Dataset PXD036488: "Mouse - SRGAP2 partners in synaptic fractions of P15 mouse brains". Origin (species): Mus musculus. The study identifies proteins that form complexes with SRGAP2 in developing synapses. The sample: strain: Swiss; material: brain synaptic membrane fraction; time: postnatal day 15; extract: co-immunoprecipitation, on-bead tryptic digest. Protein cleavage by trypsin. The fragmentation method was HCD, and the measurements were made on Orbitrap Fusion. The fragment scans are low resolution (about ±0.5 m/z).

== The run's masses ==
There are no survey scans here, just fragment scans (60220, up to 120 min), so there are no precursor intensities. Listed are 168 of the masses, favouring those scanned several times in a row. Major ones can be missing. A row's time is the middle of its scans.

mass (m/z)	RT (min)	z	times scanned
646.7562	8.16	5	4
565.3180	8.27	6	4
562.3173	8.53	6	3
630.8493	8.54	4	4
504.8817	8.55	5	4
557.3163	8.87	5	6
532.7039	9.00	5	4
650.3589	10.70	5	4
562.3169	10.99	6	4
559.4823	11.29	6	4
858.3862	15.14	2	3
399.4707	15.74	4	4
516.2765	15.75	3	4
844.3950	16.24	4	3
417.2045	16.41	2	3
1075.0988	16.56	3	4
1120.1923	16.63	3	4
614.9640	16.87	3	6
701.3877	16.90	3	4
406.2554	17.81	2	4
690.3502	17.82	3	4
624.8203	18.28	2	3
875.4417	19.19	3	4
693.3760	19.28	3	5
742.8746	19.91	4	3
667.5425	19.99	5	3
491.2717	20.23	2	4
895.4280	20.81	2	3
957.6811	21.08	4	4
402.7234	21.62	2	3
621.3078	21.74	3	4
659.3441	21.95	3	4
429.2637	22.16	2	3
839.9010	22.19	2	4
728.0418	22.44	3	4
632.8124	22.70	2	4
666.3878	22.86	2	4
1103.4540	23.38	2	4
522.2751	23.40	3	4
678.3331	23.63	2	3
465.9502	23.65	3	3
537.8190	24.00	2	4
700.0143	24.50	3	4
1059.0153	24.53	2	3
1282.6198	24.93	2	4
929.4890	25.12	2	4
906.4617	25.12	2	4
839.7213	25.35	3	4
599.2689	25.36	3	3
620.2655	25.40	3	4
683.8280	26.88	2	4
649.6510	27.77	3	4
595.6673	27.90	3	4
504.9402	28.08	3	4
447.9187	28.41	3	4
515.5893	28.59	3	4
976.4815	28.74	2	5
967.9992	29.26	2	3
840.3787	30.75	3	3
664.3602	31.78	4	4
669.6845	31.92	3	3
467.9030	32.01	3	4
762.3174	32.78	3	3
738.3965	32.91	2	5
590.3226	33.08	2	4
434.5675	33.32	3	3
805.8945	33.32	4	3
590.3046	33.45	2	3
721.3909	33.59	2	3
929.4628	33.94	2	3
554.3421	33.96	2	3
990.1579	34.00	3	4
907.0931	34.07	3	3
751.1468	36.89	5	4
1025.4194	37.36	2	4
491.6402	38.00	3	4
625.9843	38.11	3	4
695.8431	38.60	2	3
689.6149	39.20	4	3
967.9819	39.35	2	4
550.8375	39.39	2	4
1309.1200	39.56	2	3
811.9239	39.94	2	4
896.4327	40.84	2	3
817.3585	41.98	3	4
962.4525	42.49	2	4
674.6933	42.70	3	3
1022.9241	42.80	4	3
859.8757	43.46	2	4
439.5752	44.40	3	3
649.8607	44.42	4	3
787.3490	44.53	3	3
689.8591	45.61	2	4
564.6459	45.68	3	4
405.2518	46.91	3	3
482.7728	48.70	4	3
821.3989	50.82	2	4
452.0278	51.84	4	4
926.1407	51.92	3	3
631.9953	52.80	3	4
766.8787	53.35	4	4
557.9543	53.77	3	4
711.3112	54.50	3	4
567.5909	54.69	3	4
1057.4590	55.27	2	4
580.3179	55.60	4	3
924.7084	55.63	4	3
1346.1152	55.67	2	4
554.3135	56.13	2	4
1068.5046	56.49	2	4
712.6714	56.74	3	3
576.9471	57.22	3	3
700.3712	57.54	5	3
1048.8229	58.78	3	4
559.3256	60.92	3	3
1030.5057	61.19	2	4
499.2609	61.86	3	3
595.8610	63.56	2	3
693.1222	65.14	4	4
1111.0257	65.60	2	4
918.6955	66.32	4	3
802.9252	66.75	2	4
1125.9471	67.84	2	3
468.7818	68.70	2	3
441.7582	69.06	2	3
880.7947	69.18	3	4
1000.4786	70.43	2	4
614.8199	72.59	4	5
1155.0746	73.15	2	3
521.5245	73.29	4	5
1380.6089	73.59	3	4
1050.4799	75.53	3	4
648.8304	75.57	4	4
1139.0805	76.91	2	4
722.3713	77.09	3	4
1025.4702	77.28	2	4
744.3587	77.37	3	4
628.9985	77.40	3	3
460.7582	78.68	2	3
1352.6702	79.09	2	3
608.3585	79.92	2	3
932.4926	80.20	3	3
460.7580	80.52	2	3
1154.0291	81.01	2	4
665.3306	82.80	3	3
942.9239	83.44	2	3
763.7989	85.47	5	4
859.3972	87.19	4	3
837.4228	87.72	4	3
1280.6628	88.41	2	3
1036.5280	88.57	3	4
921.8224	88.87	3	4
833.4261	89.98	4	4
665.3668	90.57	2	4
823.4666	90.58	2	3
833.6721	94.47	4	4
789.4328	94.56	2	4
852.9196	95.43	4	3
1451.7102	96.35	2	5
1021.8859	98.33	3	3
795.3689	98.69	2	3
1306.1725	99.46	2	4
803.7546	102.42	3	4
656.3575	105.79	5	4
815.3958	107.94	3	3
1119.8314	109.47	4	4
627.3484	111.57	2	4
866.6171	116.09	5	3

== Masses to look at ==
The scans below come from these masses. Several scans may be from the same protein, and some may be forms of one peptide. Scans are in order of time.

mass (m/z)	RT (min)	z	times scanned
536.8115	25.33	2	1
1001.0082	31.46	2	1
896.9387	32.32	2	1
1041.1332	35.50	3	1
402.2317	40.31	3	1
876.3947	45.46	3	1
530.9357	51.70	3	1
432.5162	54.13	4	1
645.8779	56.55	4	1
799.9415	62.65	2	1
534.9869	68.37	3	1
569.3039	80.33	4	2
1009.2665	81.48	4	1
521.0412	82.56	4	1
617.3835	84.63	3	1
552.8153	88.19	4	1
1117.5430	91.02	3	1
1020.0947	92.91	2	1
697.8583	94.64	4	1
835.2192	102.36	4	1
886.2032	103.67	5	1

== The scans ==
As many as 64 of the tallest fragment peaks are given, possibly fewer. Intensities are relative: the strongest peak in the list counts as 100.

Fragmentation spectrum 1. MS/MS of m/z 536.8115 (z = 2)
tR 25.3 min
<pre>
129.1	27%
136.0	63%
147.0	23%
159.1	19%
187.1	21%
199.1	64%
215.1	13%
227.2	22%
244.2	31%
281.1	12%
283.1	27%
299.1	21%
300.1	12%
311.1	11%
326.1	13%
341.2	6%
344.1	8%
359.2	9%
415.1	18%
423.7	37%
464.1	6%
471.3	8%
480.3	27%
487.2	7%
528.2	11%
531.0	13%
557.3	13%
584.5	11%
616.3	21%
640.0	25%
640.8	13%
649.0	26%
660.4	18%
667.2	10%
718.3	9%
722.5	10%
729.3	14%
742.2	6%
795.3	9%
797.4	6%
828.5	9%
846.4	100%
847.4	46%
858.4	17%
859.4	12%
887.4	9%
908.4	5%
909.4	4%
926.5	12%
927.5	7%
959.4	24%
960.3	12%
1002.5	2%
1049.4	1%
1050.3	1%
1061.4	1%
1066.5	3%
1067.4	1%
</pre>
Sequence: LLWERVEK
Reliability: very strong, 99%
From: non-specific serine/threonine protein kinase (mKIAA0687, Q6ZQ68)
Assigned peaks: y1-H2O 129.1 | y1 147.0 | immonium W 159.1 | a2 199.1 | b2 227.2 | y6^2 423.7 | y7-H2O^2 471.3 | y7^2 480.3 | y4 531.0 | y5 660.4 | b6 797.4 | y6 846.4 | y6 M+1 847.4 | b7-H2O 908.4 | b7 926.5 | b7 M+1 927.5 | y7 959.4 | y7 M+1 960.3

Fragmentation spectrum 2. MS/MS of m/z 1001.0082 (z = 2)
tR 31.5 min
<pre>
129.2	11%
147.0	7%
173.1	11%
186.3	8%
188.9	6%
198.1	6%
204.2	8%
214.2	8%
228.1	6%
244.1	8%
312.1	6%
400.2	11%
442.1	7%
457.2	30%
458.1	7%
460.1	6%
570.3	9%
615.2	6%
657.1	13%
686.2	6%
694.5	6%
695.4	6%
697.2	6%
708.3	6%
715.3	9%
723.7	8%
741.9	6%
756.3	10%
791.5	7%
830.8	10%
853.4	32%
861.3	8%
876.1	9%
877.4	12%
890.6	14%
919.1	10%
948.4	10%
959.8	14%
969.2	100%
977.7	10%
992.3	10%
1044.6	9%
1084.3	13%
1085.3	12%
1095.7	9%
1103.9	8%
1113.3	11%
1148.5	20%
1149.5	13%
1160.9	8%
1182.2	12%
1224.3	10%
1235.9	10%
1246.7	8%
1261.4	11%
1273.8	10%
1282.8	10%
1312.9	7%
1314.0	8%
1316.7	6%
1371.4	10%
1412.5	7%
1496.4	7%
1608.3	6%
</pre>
Sequence: RM(+15.99)SDAQVQTDPVSIGPVGK
Reliability: strong, 90%
From: Breast carcinoma-amplified sequence 1 homolog (Bcas1, Q80YN3)
Assigned peaks: a1 or y1-H2O 129.2 | y1 147.0 | y2 204.2 | y4 400.2 | y5 457.2 | y5 M+1 458.1 | y6 570.3 | y8 756.3 | y9 853.4 | b10 1148.5 | b10 M+1 1149.5

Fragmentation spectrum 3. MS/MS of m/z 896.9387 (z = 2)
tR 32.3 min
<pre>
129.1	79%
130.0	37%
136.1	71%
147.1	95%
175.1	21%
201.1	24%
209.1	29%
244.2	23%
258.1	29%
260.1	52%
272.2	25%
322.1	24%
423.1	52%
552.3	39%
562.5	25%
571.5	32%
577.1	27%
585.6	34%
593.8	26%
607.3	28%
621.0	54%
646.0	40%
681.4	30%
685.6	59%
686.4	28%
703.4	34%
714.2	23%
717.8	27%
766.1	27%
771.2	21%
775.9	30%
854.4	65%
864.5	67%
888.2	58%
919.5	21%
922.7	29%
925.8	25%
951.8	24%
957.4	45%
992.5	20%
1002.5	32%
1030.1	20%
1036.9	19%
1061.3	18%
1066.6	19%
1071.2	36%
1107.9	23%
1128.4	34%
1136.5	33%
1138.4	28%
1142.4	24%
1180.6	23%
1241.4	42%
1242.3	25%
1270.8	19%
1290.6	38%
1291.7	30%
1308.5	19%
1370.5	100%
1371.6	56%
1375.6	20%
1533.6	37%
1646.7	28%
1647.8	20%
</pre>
Sequence: IEQEARDDNVAEYLK
Reliability: very strong, 99%
From: Transmembrane and coiled-coil domains protein 2 (Tmcc2, Q80W04)
Assigned peaks: y1-H2O 129.1 | immonium Y 136.1 | y1 147.1 | y2 260.1 | y3 423.1 | y4 552.3 | b10^2 585.6 | y13^2 775.9 | p-H2O^2 888.2 | b8 957.4 | y9 1066.6 | b9 1071.2 | a10 1142.4 | b11 1241.4 | b11 M+1 1242.3 | b12 1370.5 | b12 M+1 1371.6 | b13 1533.6 | b14 1646.7 | b14 M+1 1647.8

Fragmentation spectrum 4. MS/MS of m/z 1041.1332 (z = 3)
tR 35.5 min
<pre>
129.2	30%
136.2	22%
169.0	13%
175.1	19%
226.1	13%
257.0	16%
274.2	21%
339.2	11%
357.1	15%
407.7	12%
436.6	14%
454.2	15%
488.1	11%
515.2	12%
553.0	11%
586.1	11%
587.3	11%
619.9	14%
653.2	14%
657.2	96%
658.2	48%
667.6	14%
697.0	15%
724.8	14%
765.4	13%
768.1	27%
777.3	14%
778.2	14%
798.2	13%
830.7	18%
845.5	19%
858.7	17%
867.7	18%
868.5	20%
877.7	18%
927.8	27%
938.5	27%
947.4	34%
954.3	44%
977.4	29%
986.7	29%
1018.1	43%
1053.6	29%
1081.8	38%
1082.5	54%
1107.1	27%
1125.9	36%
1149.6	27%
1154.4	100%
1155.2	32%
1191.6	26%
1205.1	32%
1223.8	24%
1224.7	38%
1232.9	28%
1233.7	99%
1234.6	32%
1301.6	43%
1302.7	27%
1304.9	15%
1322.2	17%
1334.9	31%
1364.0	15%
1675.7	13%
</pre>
Sequence: (-17.03)-QTGSDNAGTGSGAGAGSDITEGKGDAVETGSEVR
Reliability: strong, 90%
From: A-kinase anchoring protein 17A (Akap17a, A0AAA9WW07)
Assigned peaks: y1 175.1 | y2 274.2 | b4-H2O 339.2 | b4 357.1 | b5-H2O 454.2 | b6 586.1 | b7 657.2 | b7 M+1 658.2 | y15^2 768.1 | y7 777.3 | b9-NH3 798.2 | y9 947.4 | y19^2 954.3 | y21^2 1018.1 | y22^2 1053.6 | y23^2 1081.8 | y24^2 1125.9 | y25^2 1154.4 | y27^2 1232.9

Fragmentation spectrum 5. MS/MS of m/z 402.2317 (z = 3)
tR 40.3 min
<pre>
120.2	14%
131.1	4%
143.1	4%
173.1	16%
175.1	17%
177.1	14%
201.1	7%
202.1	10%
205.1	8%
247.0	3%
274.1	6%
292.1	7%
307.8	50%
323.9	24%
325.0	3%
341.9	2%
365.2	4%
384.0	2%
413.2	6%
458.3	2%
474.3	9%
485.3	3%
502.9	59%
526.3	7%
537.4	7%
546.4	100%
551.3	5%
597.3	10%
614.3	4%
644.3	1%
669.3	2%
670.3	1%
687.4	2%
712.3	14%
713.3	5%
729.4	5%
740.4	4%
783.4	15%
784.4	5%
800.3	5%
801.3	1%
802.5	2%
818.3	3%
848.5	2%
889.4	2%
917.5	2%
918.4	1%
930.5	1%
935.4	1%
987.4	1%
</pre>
Sequence: LSGFADALRVR
Reliability: very strong, 99%
From: A-kinase anchoring protein 17A (Akap17a, A0AAA9WW07)
Assigned peaks: immonium F 120.2 | a2 173.1 | y1 175.1 | b2 201.1 | y2 274.1 | y5^2 307.8 | y6^2 365.2 | y3-NH3 413.2 | y8^2 474.3 | y9^2 502.9 | y4-NH3 526.3 | y10-H2O^2 537.4 | y10^2 546.4 | y5-NH3 597.3 | y5 614.3 | y6-NH3 712.3 | y6-NH3 M+1 713.3 | y6 729.4 | y7-NH3 783.4 | y7-NH3 M+1 784.4 | y7 800.3 | y7 M+1 801.3

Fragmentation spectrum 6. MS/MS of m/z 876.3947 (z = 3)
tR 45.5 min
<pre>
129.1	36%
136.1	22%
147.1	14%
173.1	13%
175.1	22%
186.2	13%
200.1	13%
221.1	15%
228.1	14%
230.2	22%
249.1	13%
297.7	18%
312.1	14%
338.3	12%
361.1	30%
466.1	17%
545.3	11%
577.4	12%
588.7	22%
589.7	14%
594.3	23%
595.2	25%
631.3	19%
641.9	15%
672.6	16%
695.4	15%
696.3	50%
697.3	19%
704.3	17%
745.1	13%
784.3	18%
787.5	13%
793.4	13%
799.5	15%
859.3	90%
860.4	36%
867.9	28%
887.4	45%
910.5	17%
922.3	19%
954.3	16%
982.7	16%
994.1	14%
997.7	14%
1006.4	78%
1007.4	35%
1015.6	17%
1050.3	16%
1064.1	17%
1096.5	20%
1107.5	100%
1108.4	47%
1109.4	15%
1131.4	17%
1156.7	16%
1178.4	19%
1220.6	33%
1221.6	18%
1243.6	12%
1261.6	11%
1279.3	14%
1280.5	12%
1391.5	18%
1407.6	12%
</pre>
Sequence: TKGTSGSEADDETQLTFYTEQYR
Reliability: very strong, 99%
From: Astrotactin-2 (Astn2, Q80Z10)
Assigned peaks: immonium Y 136.1 | y1 175.1 | b2 230.2 | y2 338.3 | y3 466.1 | y4 595.2 | b13-H2O^2 631.3 | b14-H2O^2 695.4 | y5 696.3 | y5 M+1 697.3 | b14^2 704.3 | y6 859.3 | y6 M+1 860.4 | y7 1006.4 | y7 M+1 1007.4 | y8 1107.5 | y8 M+1 1108.4 | b12 1178.4 | y9 1220.6 | y9 M+1 1221.6 | b14 1407.6

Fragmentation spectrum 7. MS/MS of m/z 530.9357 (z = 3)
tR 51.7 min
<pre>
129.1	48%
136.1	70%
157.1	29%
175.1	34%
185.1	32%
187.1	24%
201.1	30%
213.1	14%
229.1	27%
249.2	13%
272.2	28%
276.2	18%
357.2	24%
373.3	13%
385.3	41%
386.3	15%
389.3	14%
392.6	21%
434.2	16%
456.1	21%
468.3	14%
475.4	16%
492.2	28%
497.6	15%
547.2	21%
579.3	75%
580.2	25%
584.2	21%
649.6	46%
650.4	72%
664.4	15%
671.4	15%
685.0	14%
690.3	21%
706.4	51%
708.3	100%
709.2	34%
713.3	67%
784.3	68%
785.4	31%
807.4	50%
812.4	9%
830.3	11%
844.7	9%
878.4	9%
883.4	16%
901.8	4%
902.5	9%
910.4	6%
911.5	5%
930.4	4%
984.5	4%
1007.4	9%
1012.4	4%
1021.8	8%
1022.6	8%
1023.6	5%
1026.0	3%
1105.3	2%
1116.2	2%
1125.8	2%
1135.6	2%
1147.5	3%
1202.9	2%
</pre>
Sequence: ARDIQEAVESCLTR
Reliability: very strong, 99%
From: Transmembrane and coiled-coil domains protein 2 (Tmcc2, Q80W04)
Assigned peaks: y1-H2O 157.1 | y1 175.1 | b4^2 229.1 | y2 276.2 | b6^2 357.2 | y3 389.3 | b7^2 392.6 | b4 456.1 | y4 492.2 | y5 579.3 | y5 M+1 580.2 | b5 584.2 | y6-H2O 690.3 | y6 708.3 | y6 M+1 709.2 | b6 713.3 | b7 784.3 | b7 M+1 785.4 | y7 807.4 | y8 878.4 | b8 883.4 | y9 1007.4 | b9 1012.4 | y10 1135.6

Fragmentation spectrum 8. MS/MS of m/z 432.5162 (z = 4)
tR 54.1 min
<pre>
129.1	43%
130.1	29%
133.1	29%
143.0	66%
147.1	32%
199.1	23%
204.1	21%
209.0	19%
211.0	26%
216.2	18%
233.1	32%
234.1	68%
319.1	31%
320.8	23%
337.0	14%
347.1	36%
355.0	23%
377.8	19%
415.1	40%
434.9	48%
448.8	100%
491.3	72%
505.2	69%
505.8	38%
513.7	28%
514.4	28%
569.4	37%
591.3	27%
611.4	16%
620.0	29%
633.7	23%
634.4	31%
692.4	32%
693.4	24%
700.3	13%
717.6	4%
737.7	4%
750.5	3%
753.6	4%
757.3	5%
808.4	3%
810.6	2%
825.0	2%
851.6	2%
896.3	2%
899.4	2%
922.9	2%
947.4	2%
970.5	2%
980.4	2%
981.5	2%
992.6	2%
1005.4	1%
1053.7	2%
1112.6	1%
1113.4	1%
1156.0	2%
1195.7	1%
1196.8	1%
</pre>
Sequence: unidentified

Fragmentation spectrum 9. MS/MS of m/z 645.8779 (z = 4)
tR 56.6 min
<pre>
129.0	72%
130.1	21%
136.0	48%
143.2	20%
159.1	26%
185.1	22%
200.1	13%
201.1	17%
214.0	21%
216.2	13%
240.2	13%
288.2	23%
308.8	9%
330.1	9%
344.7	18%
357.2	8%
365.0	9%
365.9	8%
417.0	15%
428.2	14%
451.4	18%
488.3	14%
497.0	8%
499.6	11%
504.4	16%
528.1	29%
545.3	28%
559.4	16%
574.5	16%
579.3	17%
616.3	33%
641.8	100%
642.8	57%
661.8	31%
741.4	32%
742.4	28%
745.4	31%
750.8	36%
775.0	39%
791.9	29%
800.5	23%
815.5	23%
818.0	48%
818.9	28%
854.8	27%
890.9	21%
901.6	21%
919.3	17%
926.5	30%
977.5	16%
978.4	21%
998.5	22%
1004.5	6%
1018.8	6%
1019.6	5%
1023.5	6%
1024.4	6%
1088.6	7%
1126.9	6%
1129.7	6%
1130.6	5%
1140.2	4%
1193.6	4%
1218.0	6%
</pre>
Sequence: KEVFRPLKPAGEVDLTALAKELR
Reliability: very strong, 99%
From: non-specific serine/threonine protein kinase (mKIAA0687, Q6ZQ68)
Assigned peaks: b2-H2O 240.2 | y2 288.2 | y5^2 308.8 | b3 357.2 | y8^2 451.4 | b4 504.4 | y4 545.3 | y5 616.3 | b14-H2O^2 or y21^3 775.0 | y15^2 791.9 | y7 800.5 | y22^3 818.0 | b16^2 890.9 | y8 901.6 | b17^2 926.5 | b8 998.5 | b19^2 1018.8 | y10 1129.7 | y10 M+1 1130.6

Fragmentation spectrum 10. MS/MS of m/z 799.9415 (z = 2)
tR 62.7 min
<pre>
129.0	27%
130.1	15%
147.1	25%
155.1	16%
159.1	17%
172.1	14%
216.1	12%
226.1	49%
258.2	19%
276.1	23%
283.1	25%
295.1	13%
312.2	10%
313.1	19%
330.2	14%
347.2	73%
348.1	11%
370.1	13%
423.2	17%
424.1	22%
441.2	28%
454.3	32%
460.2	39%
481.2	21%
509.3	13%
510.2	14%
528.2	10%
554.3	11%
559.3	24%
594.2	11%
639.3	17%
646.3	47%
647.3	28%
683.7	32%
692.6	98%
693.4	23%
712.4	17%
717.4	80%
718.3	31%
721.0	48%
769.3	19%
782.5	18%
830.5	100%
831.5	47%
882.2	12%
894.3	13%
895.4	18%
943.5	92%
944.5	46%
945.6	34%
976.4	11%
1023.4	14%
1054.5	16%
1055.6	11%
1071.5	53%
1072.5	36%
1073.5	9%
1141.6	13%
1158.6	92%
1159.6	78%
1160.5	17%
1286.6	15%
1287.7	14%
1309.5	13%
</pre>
Sequence: SAGPQSQLLASVIAEK
Reliability: very strong, 99%
From: Beta-adducin (Add2, Q9QYB8)
Assigned peaks: y1-H2O 129.0 | y1 147.1 | b2 159.1 | b3 216.1 | y2-H2O 258.2 | y2 276.1 | b4-H2O 295.1 | b4 313.1 | y3-NH3 330.2 | y3 347.2 | b5-H2O 423.2 | b5-NH3 424.1 | b5 441.2 | y4 460.2 | b6-H2O 510.2 | b6 528.2 | y5 559.3 | b7-NH3 639.3 | y6 646.3 | y13^2 692.6 | y7 717.4 | y7 M+1 718.3 | y14^2 721.0 | b8 769.3 | y8 830.5 | y8 M+1 831.5 | y9 943.5 | y9 M+1 944.5 | b11-NH3 1023.4 | y10-NH3 1054.5 | y10-NH3 M+1 1055.6 | y10 1071.5 | y10 M+1 1072.5 | y11-NH3 1141.6 | y11 1158.6 | y11 M+1 1159.6 | y12 1286.6 | y12 M+1 1287.7

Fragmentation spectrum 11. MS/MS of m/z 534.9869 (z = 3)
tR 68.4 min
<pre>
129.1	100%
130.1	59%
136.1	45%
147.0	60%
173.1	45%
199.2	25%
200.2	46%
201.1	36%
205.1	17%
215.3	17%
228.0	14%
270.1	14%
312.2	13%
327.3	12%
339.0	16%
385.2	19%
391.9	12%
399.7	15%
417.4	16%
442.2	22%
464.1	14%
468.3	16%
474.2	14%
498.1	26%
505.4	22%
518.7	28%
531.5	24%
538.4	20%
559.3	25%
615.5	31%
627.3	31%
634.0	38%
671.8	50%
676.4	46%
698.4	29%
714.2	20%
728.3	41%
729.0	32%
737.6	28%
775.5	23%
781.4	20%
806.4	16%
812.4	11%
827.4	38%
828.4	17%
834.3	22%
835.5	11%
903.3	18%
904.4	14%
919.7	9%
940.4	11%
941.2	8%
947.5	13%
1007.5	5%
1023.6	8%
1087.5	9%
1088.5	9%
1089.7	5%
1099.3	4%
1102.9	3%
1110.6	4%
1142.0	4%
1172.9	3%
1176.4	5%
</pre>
Sequence: IRDLEAEVFRLLK selected as M+1
Reliability: very strong, 99%
From: Neurabin-1 (Ppp1r9a, H3BJD6)
Assigned peaks: y1-H2O 129.1 | y1 147.0 | b2 270.1 | b3 385.2 | b8^2 464.1 | b10^2 615.5 | b5 627.3 | b11^2 671.8 | y5 676.4 | b6 698.4 | b12^2 728.3 | y6 775.5 | b7 827.4 | b7 M+1 828.4 | y9-NH3 1087.5

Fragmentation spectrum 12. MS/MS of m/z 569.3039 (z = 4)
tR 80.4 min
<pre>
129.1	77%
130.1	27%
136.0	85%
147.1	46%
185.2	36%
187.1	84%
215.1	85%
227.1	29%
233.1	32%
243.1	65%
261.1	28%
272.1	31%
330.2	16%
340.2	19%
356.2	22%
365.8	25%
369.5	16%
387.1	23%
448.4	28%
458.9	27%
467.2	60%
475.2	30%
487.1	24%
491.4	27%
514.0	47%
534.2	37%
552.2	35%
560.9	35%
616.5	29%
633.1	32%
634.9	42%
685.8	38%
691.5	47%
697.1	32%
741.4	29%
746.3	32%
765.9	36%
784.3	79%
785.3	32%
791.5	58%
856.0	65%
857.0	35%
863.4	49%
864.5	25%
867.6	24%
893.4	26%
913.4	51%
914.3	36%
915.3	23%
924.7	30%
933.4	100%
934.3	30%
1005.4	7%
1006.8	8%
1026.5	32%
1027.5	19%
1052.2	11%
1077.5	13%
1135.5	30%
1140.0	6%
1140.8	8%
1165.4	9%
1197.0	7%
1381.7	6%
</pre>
Sequence: LKDFEPYLEILESYSTKAK
Reliability: very strong, 99%
From: Sphingosine-1-phosphate lyase 1 (Sgpl1, Q8R0X7)
Assigned peaks: immonium Y 136.0 | y1 147.1 | b3-NH3 340.2 | b6^2 365.8 | b4-NH3 487.1 | y9^2 514.0 | y5 534.2 | y11^2 634.9 | y12^2 691.5 | b12^2 746.3 | y7 784.3 | y7 M+1 785.3 | b7 893.4 | y8 913.4 | y8 M+1 914.3 | y9 1026.5 | y9 M+1 1027.5 | b9 1135.5 | y12 1381.7

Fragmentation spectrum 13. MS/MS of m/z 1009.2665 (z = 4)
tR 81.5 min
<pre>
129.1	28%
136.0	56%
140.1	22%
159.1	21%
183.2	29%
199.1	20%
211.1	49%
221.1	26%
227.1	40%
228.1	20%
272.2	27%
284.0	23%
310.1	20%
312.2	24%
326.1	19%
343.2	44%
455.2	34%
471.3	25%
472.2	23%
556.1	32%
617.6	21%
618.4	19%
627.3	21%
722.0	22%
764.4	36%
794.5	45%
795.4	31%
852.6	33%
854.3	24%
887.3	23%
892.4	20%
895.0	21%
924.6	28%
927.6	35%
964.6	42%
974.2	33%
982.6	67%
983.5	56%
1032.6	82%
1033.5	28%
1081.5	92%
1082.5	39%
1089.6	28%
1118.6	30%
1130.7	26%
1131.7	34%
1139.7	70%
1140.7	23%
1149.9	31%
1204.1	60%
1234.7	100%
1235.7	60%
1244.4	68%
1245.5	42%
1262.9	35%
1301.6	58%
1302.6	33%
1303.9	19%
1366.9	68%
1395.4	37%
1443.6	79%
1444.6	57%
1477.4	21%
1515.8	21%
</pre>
Sequence: KYYPTAEEVYGPEVETIVQ(+0.98)EEDTQPLTEPIIKPVK
Reliability: very weak, 35%
Competing matches: KYYPTAEEVYGPEVETIVQEEDTQPLTEPIIKPVK selected as M+1, very weak, 15%; KYYPTAEEVYGPEVETIVQEEDTQ(+0.98)PLTEPIIKPVK, very weak, 10%
From: 116 kDa U5 small nuclear ribonucleoprotein component (Eftud2, O08810), if the peptide is right
Assigned peaks, taking the likeliest candidate: y1-H2O 129.1 | immonium Y 136.0 | y3 343.2 | b3 455.2 | y4 471.3 | b13^2 764.4 | y7 794.5 | b9 1081.5 | b9 M+1 1082.5 | y19^2 1089.6 | y11 1234.7 | y11 M+1 1235.7 | b10 1244.4 | b10 M+1 1245.5 | b11 1301.6 | b11 M+1 1302.6 | y26^2 1477.4

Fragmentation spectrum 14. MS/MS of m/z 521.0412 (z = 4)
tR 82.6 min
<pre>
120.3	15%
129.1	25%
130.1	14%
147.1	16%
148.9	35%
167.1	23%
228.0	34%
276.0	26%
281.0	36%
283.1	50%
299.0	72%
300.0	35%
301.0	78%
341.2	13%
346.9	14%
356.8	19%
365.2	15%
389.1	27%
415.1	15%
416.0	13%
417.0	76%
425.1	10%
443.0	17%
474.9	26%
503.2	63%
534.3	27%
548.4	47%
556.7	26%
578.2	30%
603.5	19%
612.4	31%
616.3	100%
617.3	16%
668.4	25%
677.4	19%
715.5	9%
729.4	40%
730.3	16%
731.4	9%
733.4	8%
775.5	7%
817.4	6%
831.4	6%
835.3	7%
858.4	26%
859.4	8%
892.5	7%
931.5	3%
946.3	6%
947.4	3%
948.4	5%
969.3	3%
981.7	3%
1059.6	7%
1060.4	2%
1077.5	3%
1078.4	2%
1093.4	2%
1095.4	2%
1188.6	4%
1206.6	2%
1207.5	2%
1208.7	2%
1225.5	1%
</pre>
Sequence: LNHNVKELFQELLNLEK
Reliability: very strong, 99%
From: GTP-binding protein Di-Ras2 (Diras2, Q5PR73)
Assigned peaks: y1-H2O 129.1 | y1 147.1 | b2 228.0 | y2 276.0 | b3 or y6^2 365.2 | y3 389.1 | b8^2 474.9 | y4 503.2 | b9^2 548.4 | b5 578.2 | b10^2 612.4 | y5 616.3 | y5 M+1 617.3 | y6 729.4 | y6 M+1 730.3 | b12^2 733.4 | b7-H2O 817.4 | b7 835.3 | y7 858.4 | y7 M+1 859.4 | b8-NH3 931.5 | b8 948.4 | y8-NH3 969.3 | b9-H2O 1077.5

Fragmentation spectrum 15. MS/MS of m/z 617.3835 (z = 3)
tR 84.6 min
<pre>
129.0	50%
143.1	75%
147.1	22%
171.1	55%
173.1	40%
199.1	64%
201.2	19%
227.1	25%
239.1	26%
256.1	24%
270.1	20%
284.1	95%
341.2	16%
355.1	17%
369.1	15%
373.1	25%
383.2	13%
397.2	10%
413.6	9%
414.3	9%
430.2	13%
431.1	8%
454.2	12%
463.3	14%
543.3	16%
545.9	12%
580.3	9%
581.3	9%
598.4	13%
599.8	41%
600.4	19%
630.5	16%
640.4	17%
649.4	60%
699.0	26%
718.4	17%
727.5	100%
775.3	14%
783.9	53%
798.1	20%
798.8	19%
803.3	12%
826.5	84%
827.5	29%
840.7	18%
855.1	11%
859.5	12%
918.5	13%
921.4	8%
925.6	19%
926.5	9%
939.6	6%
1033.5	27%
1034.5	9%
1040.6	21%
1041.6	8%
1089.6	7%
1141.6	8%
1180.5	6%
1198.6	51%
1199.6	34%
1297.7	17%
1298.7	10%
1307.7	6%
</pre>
Sequence: GILLGVVGTDVPVKELLK
Reliability: very strong, 99%
From: Voltage-dependent calcium channel subunit alpha-2/delta-3 (Cacna2d3, Q9Z1L5)
Assigned peaks: y1-H2O 129.0 | a2 143.1 | y1 147.1 | b2 171.1 | b4^2 199.1 | a3 256.1 | b3 284.1 | y3-H2O or b8^2 355.1 | y3 373.1 | b4 397.2 | b5 454.2 | b10^2 or y8^2 463.3 | y17^3 598.4 | y11^2 599.8 | y5 630.5 | y12-H2O^2 640.4 | y12^2 649.4 | y13^2 699.0 | y14-H2O^2 718.4 | y14^2 727.5 | y15^2 783.9 | y7 826.5 | y7 M+1 827.5 | y16^2 840.7 | y8 925.6 | y8 M+1 926.5 | y9 1040.6 | y9 M+1 1041.6 | y10 1141.6 | y11-H2O 1180.5 | y11 1198.6 | y11 M+1 1199.6 | y12 1297.7 | y12 M+1 1298.7

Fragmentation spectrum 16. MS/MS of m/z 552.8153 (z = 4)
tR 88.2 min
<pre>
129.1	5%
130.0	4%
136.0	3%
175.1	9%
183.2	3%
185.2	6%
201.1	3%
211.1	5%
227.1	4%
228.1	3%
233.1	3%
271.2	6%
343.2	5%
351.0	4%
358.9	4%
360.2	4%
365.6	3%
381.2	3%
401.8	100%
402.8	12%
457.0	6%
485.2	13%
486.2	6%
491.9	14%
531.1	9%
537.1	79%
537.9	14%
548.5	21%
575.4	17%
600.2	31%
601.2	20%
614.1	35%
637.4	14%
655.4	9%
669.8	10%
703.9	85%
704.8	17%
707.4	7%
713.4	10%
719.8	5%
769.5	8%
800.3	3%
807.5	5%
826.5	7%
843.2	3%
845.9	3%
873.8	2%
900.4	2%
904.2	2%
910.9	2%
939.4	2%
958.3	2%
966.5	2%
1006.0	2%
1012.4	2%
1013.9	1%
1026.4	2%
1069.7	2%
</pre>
Sequence: AARADDLLRPVLDMLRGVAR
Reliability: very strong, 99%
From: A-kinase anchoring protein 17A (Akap17a, A0AAA9WW07)
Assigned peaks: y1 175.1 | a3 271.2 | y7^2 401.8 | b5 485.2 | b5 M+1 486.2 | b9^2 491.9 | y14-H2O^3 or b10-H2O^2 531.1 | y14^3 537.1 | p-H2O^4 548.5 | y15^3 575.4 | b6 600.2 | y11^2 614.1 | b12-H2O^2 or y17^3 637.4 | b18^3 655.4 | b13^2 703.9 | b7 713.4 | b14^2 769.5 | b8 826.5 | b16^2 904.2

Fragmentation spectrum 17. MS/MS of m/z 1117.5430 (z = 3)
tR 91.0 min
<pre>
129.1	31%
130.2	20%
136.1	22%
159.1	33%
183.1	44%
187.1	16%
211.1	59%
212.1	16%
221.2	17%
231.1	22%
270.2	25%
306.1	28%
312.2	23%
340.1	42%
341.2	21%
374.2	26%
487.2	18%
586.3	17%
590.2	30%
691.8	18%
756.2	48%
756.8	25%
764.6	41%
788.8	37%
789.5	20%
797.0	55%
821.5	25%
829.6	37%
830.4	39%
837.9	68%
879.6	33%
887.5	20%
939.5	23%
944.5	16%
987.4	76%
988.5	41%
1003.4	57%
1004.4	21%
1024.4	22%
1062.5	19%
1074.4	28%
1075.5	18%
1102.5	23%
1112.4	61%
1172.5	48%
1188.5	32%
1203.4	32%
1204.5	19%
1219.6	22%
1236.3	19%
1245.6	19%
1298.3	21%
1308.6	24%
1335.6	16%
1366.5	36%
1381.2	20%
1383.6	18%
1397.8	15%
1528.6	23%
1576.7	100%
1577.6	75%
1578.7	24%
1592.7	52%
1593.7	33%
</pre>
Sequence: SSSGM(+15.99)PIRIENPNQFVPLYTDPQEVLDMR selected as M+1
Reliability: weak, 60%
Competing matches: SSSGM(+15.99)PIRIENPN(+0.98)QFVPLYTDPQEVLDMR, very weak, 20%; SSSGM(+15.99)PIRIENPNQ(+0.98)FVPLYTDPQEVLDMR, very weak, 5%
From: Beta-adducin (Add2, Q9QYB8)
Assigned peaks, taking the likeliest candidate: immonium Y 136.1 | y3^2 211.1 | y2 306.1 | b14^2 764.6 | y13^2 788.8 | b15^2 837.9 | b16^2 887.5 | y8 987.4 | y8 M+1 988.5 | b10 1074.4 | b10 M+1 1075.5 | y9 1102.5 | b11 1188.5 | y10 1203.4 | y10 M+1 1204.5 | y11 1366.5 | y13 1576.7 | y13 M+1 1577.6

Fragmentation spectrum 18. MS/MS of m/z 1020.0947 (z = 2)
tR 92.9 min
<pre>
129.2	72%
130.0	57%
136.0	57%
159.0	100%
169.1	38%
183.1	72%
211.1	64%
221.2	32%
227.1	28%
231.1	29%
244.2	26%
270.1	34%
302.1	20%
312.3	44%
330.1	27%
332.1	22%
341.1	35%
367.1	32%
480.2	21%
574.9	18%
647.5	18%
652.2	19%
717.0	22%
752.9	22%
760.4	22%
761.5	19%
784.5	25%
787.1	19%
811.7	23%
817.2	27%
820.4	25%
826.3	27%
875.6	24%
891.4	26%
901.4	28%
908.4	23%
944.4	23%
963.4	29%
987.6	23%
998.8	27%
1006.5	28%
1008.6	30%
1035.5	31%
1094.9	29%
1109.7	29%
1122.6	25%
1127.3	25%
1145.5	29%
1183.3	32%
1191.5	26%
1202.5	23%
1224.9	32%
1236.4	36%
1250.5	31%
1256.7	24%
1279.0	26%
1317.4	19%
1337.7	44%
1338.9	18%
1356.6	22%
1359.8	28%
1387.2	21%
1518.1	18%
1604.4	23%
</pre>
Sequence: unidentified

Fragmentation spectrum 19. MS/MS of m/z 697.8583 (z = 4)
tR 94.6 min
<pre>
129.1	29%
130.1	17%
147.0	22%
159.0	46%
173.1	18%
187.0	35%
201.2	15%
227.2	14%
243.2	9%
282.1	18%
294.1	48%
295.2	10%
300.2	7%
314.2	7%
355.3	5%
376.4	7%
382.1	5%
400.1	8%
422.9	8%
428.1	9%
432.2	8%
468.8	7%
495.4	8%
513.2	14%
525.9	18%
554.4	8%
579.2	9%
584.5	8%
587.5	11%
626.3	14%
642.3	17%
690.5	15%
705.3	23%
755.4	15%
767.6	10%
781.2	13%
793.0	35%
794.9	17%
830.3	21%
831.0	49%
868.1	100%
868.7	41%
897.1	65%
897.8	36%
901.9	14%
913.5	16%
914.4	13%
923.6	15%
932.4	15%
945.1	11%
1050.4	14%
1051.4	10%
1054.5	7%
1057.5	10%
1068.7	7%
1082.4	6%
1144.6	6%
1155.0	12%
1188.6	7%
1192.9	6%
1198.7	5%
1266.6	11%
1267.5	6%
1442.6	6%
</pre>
Sequence: VSLLFDHLEPEELSEHLTYLEFK
Reliability: very strong, 99%
From: RAS guanyl-releasing protein 1 (Rasgrp1, Q9Z1S3)
Assigned peaks: y1-H2O 129.1 | y1 147.0 | a2 159.0 | b2 187.0 | b3-H2O 282.1 | y2 294.1 | b3 300.2 | y8^2 525.9 | y14^3 579.2 | b16^3 626.3 | y11^2 690.5 | b12^2 or y17^3 705.3 | y12^2 755.4 | y19^3 793.0 | y14^2 868.1 | y22^3 897.1 | y7 913.5 | y15-H2O^2 923.6 | y15^2 932.4 | y8 1050.4 | y8 M+1 1051.4 | b9 1054.5 | y17^2 1057.5 | y19^2 1188.6 | y10 1266.6 | y10 M+1 1267.5

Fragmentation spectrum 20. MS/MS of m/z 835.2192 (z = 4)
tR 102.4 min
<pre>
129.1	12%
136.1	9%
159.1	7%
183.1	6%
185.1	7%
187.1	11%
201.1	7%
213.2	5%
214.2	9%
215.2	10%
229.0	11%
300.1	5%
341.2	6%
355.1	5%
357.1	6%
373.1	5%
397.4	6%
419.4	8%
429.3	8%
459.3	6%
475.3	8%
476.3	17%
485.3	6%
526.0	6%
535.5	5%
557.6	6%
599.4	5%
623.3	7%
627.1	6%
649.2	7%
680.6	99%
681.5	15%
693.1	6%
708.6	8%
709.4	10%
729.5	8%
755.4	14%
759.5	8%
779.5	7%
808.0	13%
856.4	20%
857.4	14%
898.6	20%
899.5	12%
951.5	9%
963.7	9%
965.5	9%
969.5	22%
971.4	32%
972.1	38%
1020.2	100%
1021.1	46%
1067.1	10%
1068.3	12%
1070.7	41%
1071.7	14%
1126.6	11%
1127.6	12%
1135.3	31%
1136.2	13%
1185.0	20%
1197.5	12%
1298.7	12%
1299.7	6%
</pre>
Sequence: KEVVEAVTIVETPPMVVVGIVGYVETPRGLR selected as M+1
Reliability: weak, 40%
From: Large ribosomal subunit protein uL3 (Rpl3, P27659), if the peptide is right
Assigned peaks: immonium Y 136.1 | b4^2 229.0 | b3 357.1 | b9^2 485.3 | b11^2 599.4 | y19^3 or y12^2 680.6 | b7 755.4 | y15^2 808.0 | b8 856.4 | b9-H2O 951.5 | b9 969.5 | y18^2 971.4 | y19^2 1020.2 | b10 1068.3 | y20^2 1070.7 | y21-NH3^2 or y21-H2O^2 1126.6 | y21^2 1135.3 | y22^2 1185.0 | b11 1197.5 | b12 1298.7 | b12 M+1 1299.7

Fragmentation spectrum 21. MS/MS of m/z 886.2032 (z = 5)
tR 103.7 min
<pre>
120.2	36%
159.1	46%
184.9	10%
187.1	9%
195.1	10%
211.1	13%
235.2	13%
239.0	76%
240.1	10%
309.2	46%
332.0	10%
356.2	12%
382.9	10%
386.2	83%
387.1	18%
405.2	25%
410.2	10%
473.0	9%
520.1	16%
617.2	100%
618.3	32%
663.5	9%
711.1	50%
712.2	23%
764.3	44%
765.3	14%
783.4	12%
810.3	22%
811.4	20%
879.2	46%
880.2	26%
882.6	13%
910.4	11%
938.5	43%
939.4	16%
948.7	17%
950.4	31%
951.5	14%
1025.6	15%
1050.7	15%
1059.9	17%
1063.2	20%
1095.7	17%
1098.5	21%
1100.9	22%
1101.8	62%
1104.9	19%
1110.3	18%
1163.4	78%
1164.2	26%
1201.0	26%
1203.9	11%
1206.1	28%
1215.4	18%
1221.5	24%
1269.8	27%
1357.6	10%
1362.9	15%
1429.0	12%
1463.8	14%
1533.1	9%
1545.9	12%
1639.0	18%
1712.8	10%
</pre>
Sequence: THFPLDVQWNDLDYMDARRDFTFNQDSFADFPDMVR selected as M+2
Reliability: strong, 85%
From: Lysosomal alpha-glucosidase (Gaa, P70699)
Assigned peaks: immonium W 159.1 | a2 211.1 | b2 239.0 | y5^2 309.2 | b6^2 356.2 | y6^2 382.9 | b3 386.2 | b3 M+1 387.1 | y3 405.2 | y4 520.1 | y5 617.2 | y5 M+1 618.3 | b6 711.1 | b6 M+1 712.2 | y6 764.3 | y6 M+1 765.3 | b7 810.3 | y7 879.2 | y7 M+1 880.2 | a8 910.4 | b8 or b15^2 938.5 | y23^3 948.7 | y8 950.4 | y8 M+1 951.5 | y26^3 1063.2 | b27^3 1110.3 | y28^3 1163.4 | y29^3 1206.1 | b10-NH3 or b30^3 1221.5

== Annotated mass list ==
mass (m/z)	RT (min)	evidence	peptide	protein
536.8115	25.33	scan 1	LLWERVEK	non-specific serine/threonine protein kinase (Q6ZQ68)
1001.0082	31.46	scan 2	RM(+15.99)SDAQVQTDPVSIGPVGK	Bcas1
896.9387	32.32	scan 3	IEQEARDDNVAEYLK	Tmcc2
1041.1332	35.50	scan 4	(-17.03)-QTGSDNAGTGSGAGAGSDITEGKGDAVETGSEVR	Akap17a
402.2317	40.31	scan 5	LSGFADALRVR	Akap17a
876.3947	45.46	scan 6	TKGTSGSEADDETQLTFYTEQYR	Astn2
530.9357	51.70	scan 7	ARDIQEAVESCLTR	Tmcc2
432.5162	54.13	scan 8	not assigned	-
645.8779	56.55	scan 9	KEVFRPLKPAGEVDLTALAKELR	non-specific serine/threonine protein kinase (Q6ZQ68)
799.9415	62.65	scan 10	SAGPQSQLLASVIAEK	Add2
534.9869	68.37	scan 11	IRDLEAEVFRLLK selected as M+1	Ppp1r9a
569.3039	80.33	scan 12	LKDFEPYLEILESYSTKAK	Sgpl1
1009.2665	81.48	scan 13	KYYPTAEEVYGPEVETIVQ(+0.98)EEDTQPLTEPIIKPVK (only a guess)	Eftud2, if the peptide is right
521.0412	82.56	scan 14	LNHNVKELFQELLNLEK	Diras2
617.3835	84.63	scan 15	GILLGVVGTDVPVKELLK	Cacna2d3
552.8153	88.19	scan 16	AARADDLLRPVLDMLRGVAR	Akap17a
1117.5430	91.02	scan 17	SSSGM(+15.99)PIRIENPNQFVPLYTDPQEVLDMR selected as M+1 (uncertain)	Add2
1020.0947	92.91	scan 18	not assigned	-
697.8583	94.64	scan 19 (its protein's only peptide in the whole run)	VSLLFDHLEPEELSEHLTYLEFK	Rasgrp1 (rests on one peptide)
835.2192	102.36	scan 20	KEVVEAVTIVETPPMVVVGIVGYVETPRGLR selected as M+1 (only a guess)	Rpl3, if the peptide is right
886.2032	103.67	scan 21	THFPLDVQWNDLDYMDARRDFTFNQDSFADFPDMVR selected as M+2	Gaa

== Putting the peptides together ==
- Scans 1 and 9: 2 peptides of non-specific serine/threonine protein kinase (mKIAA0687, Q6ZQ68). These scans cover residues 612-619 and 680-702 of its 1255 residues.
- Scans 3 and 7: 2 peptides of Transmembrane and coiled-coil domains protein 2 (Tmcc2, Q80W04). These scans cover residues 302-316 and 599-612 of its 706 residues.
- Scans 4, 5 and 16: 3 peptides of A-kinase anchoring protein 17A (Akap17a, A0AAA9WW07). These scans cover residues 105-115, 523-542 and 581-614 of its 717 residues.
- Scans 10 and 17: 2 peptides of Beta-adducin (Add2, Q9QYB8). These scans cover residues 471-499 and 512-527 of its 725 residues.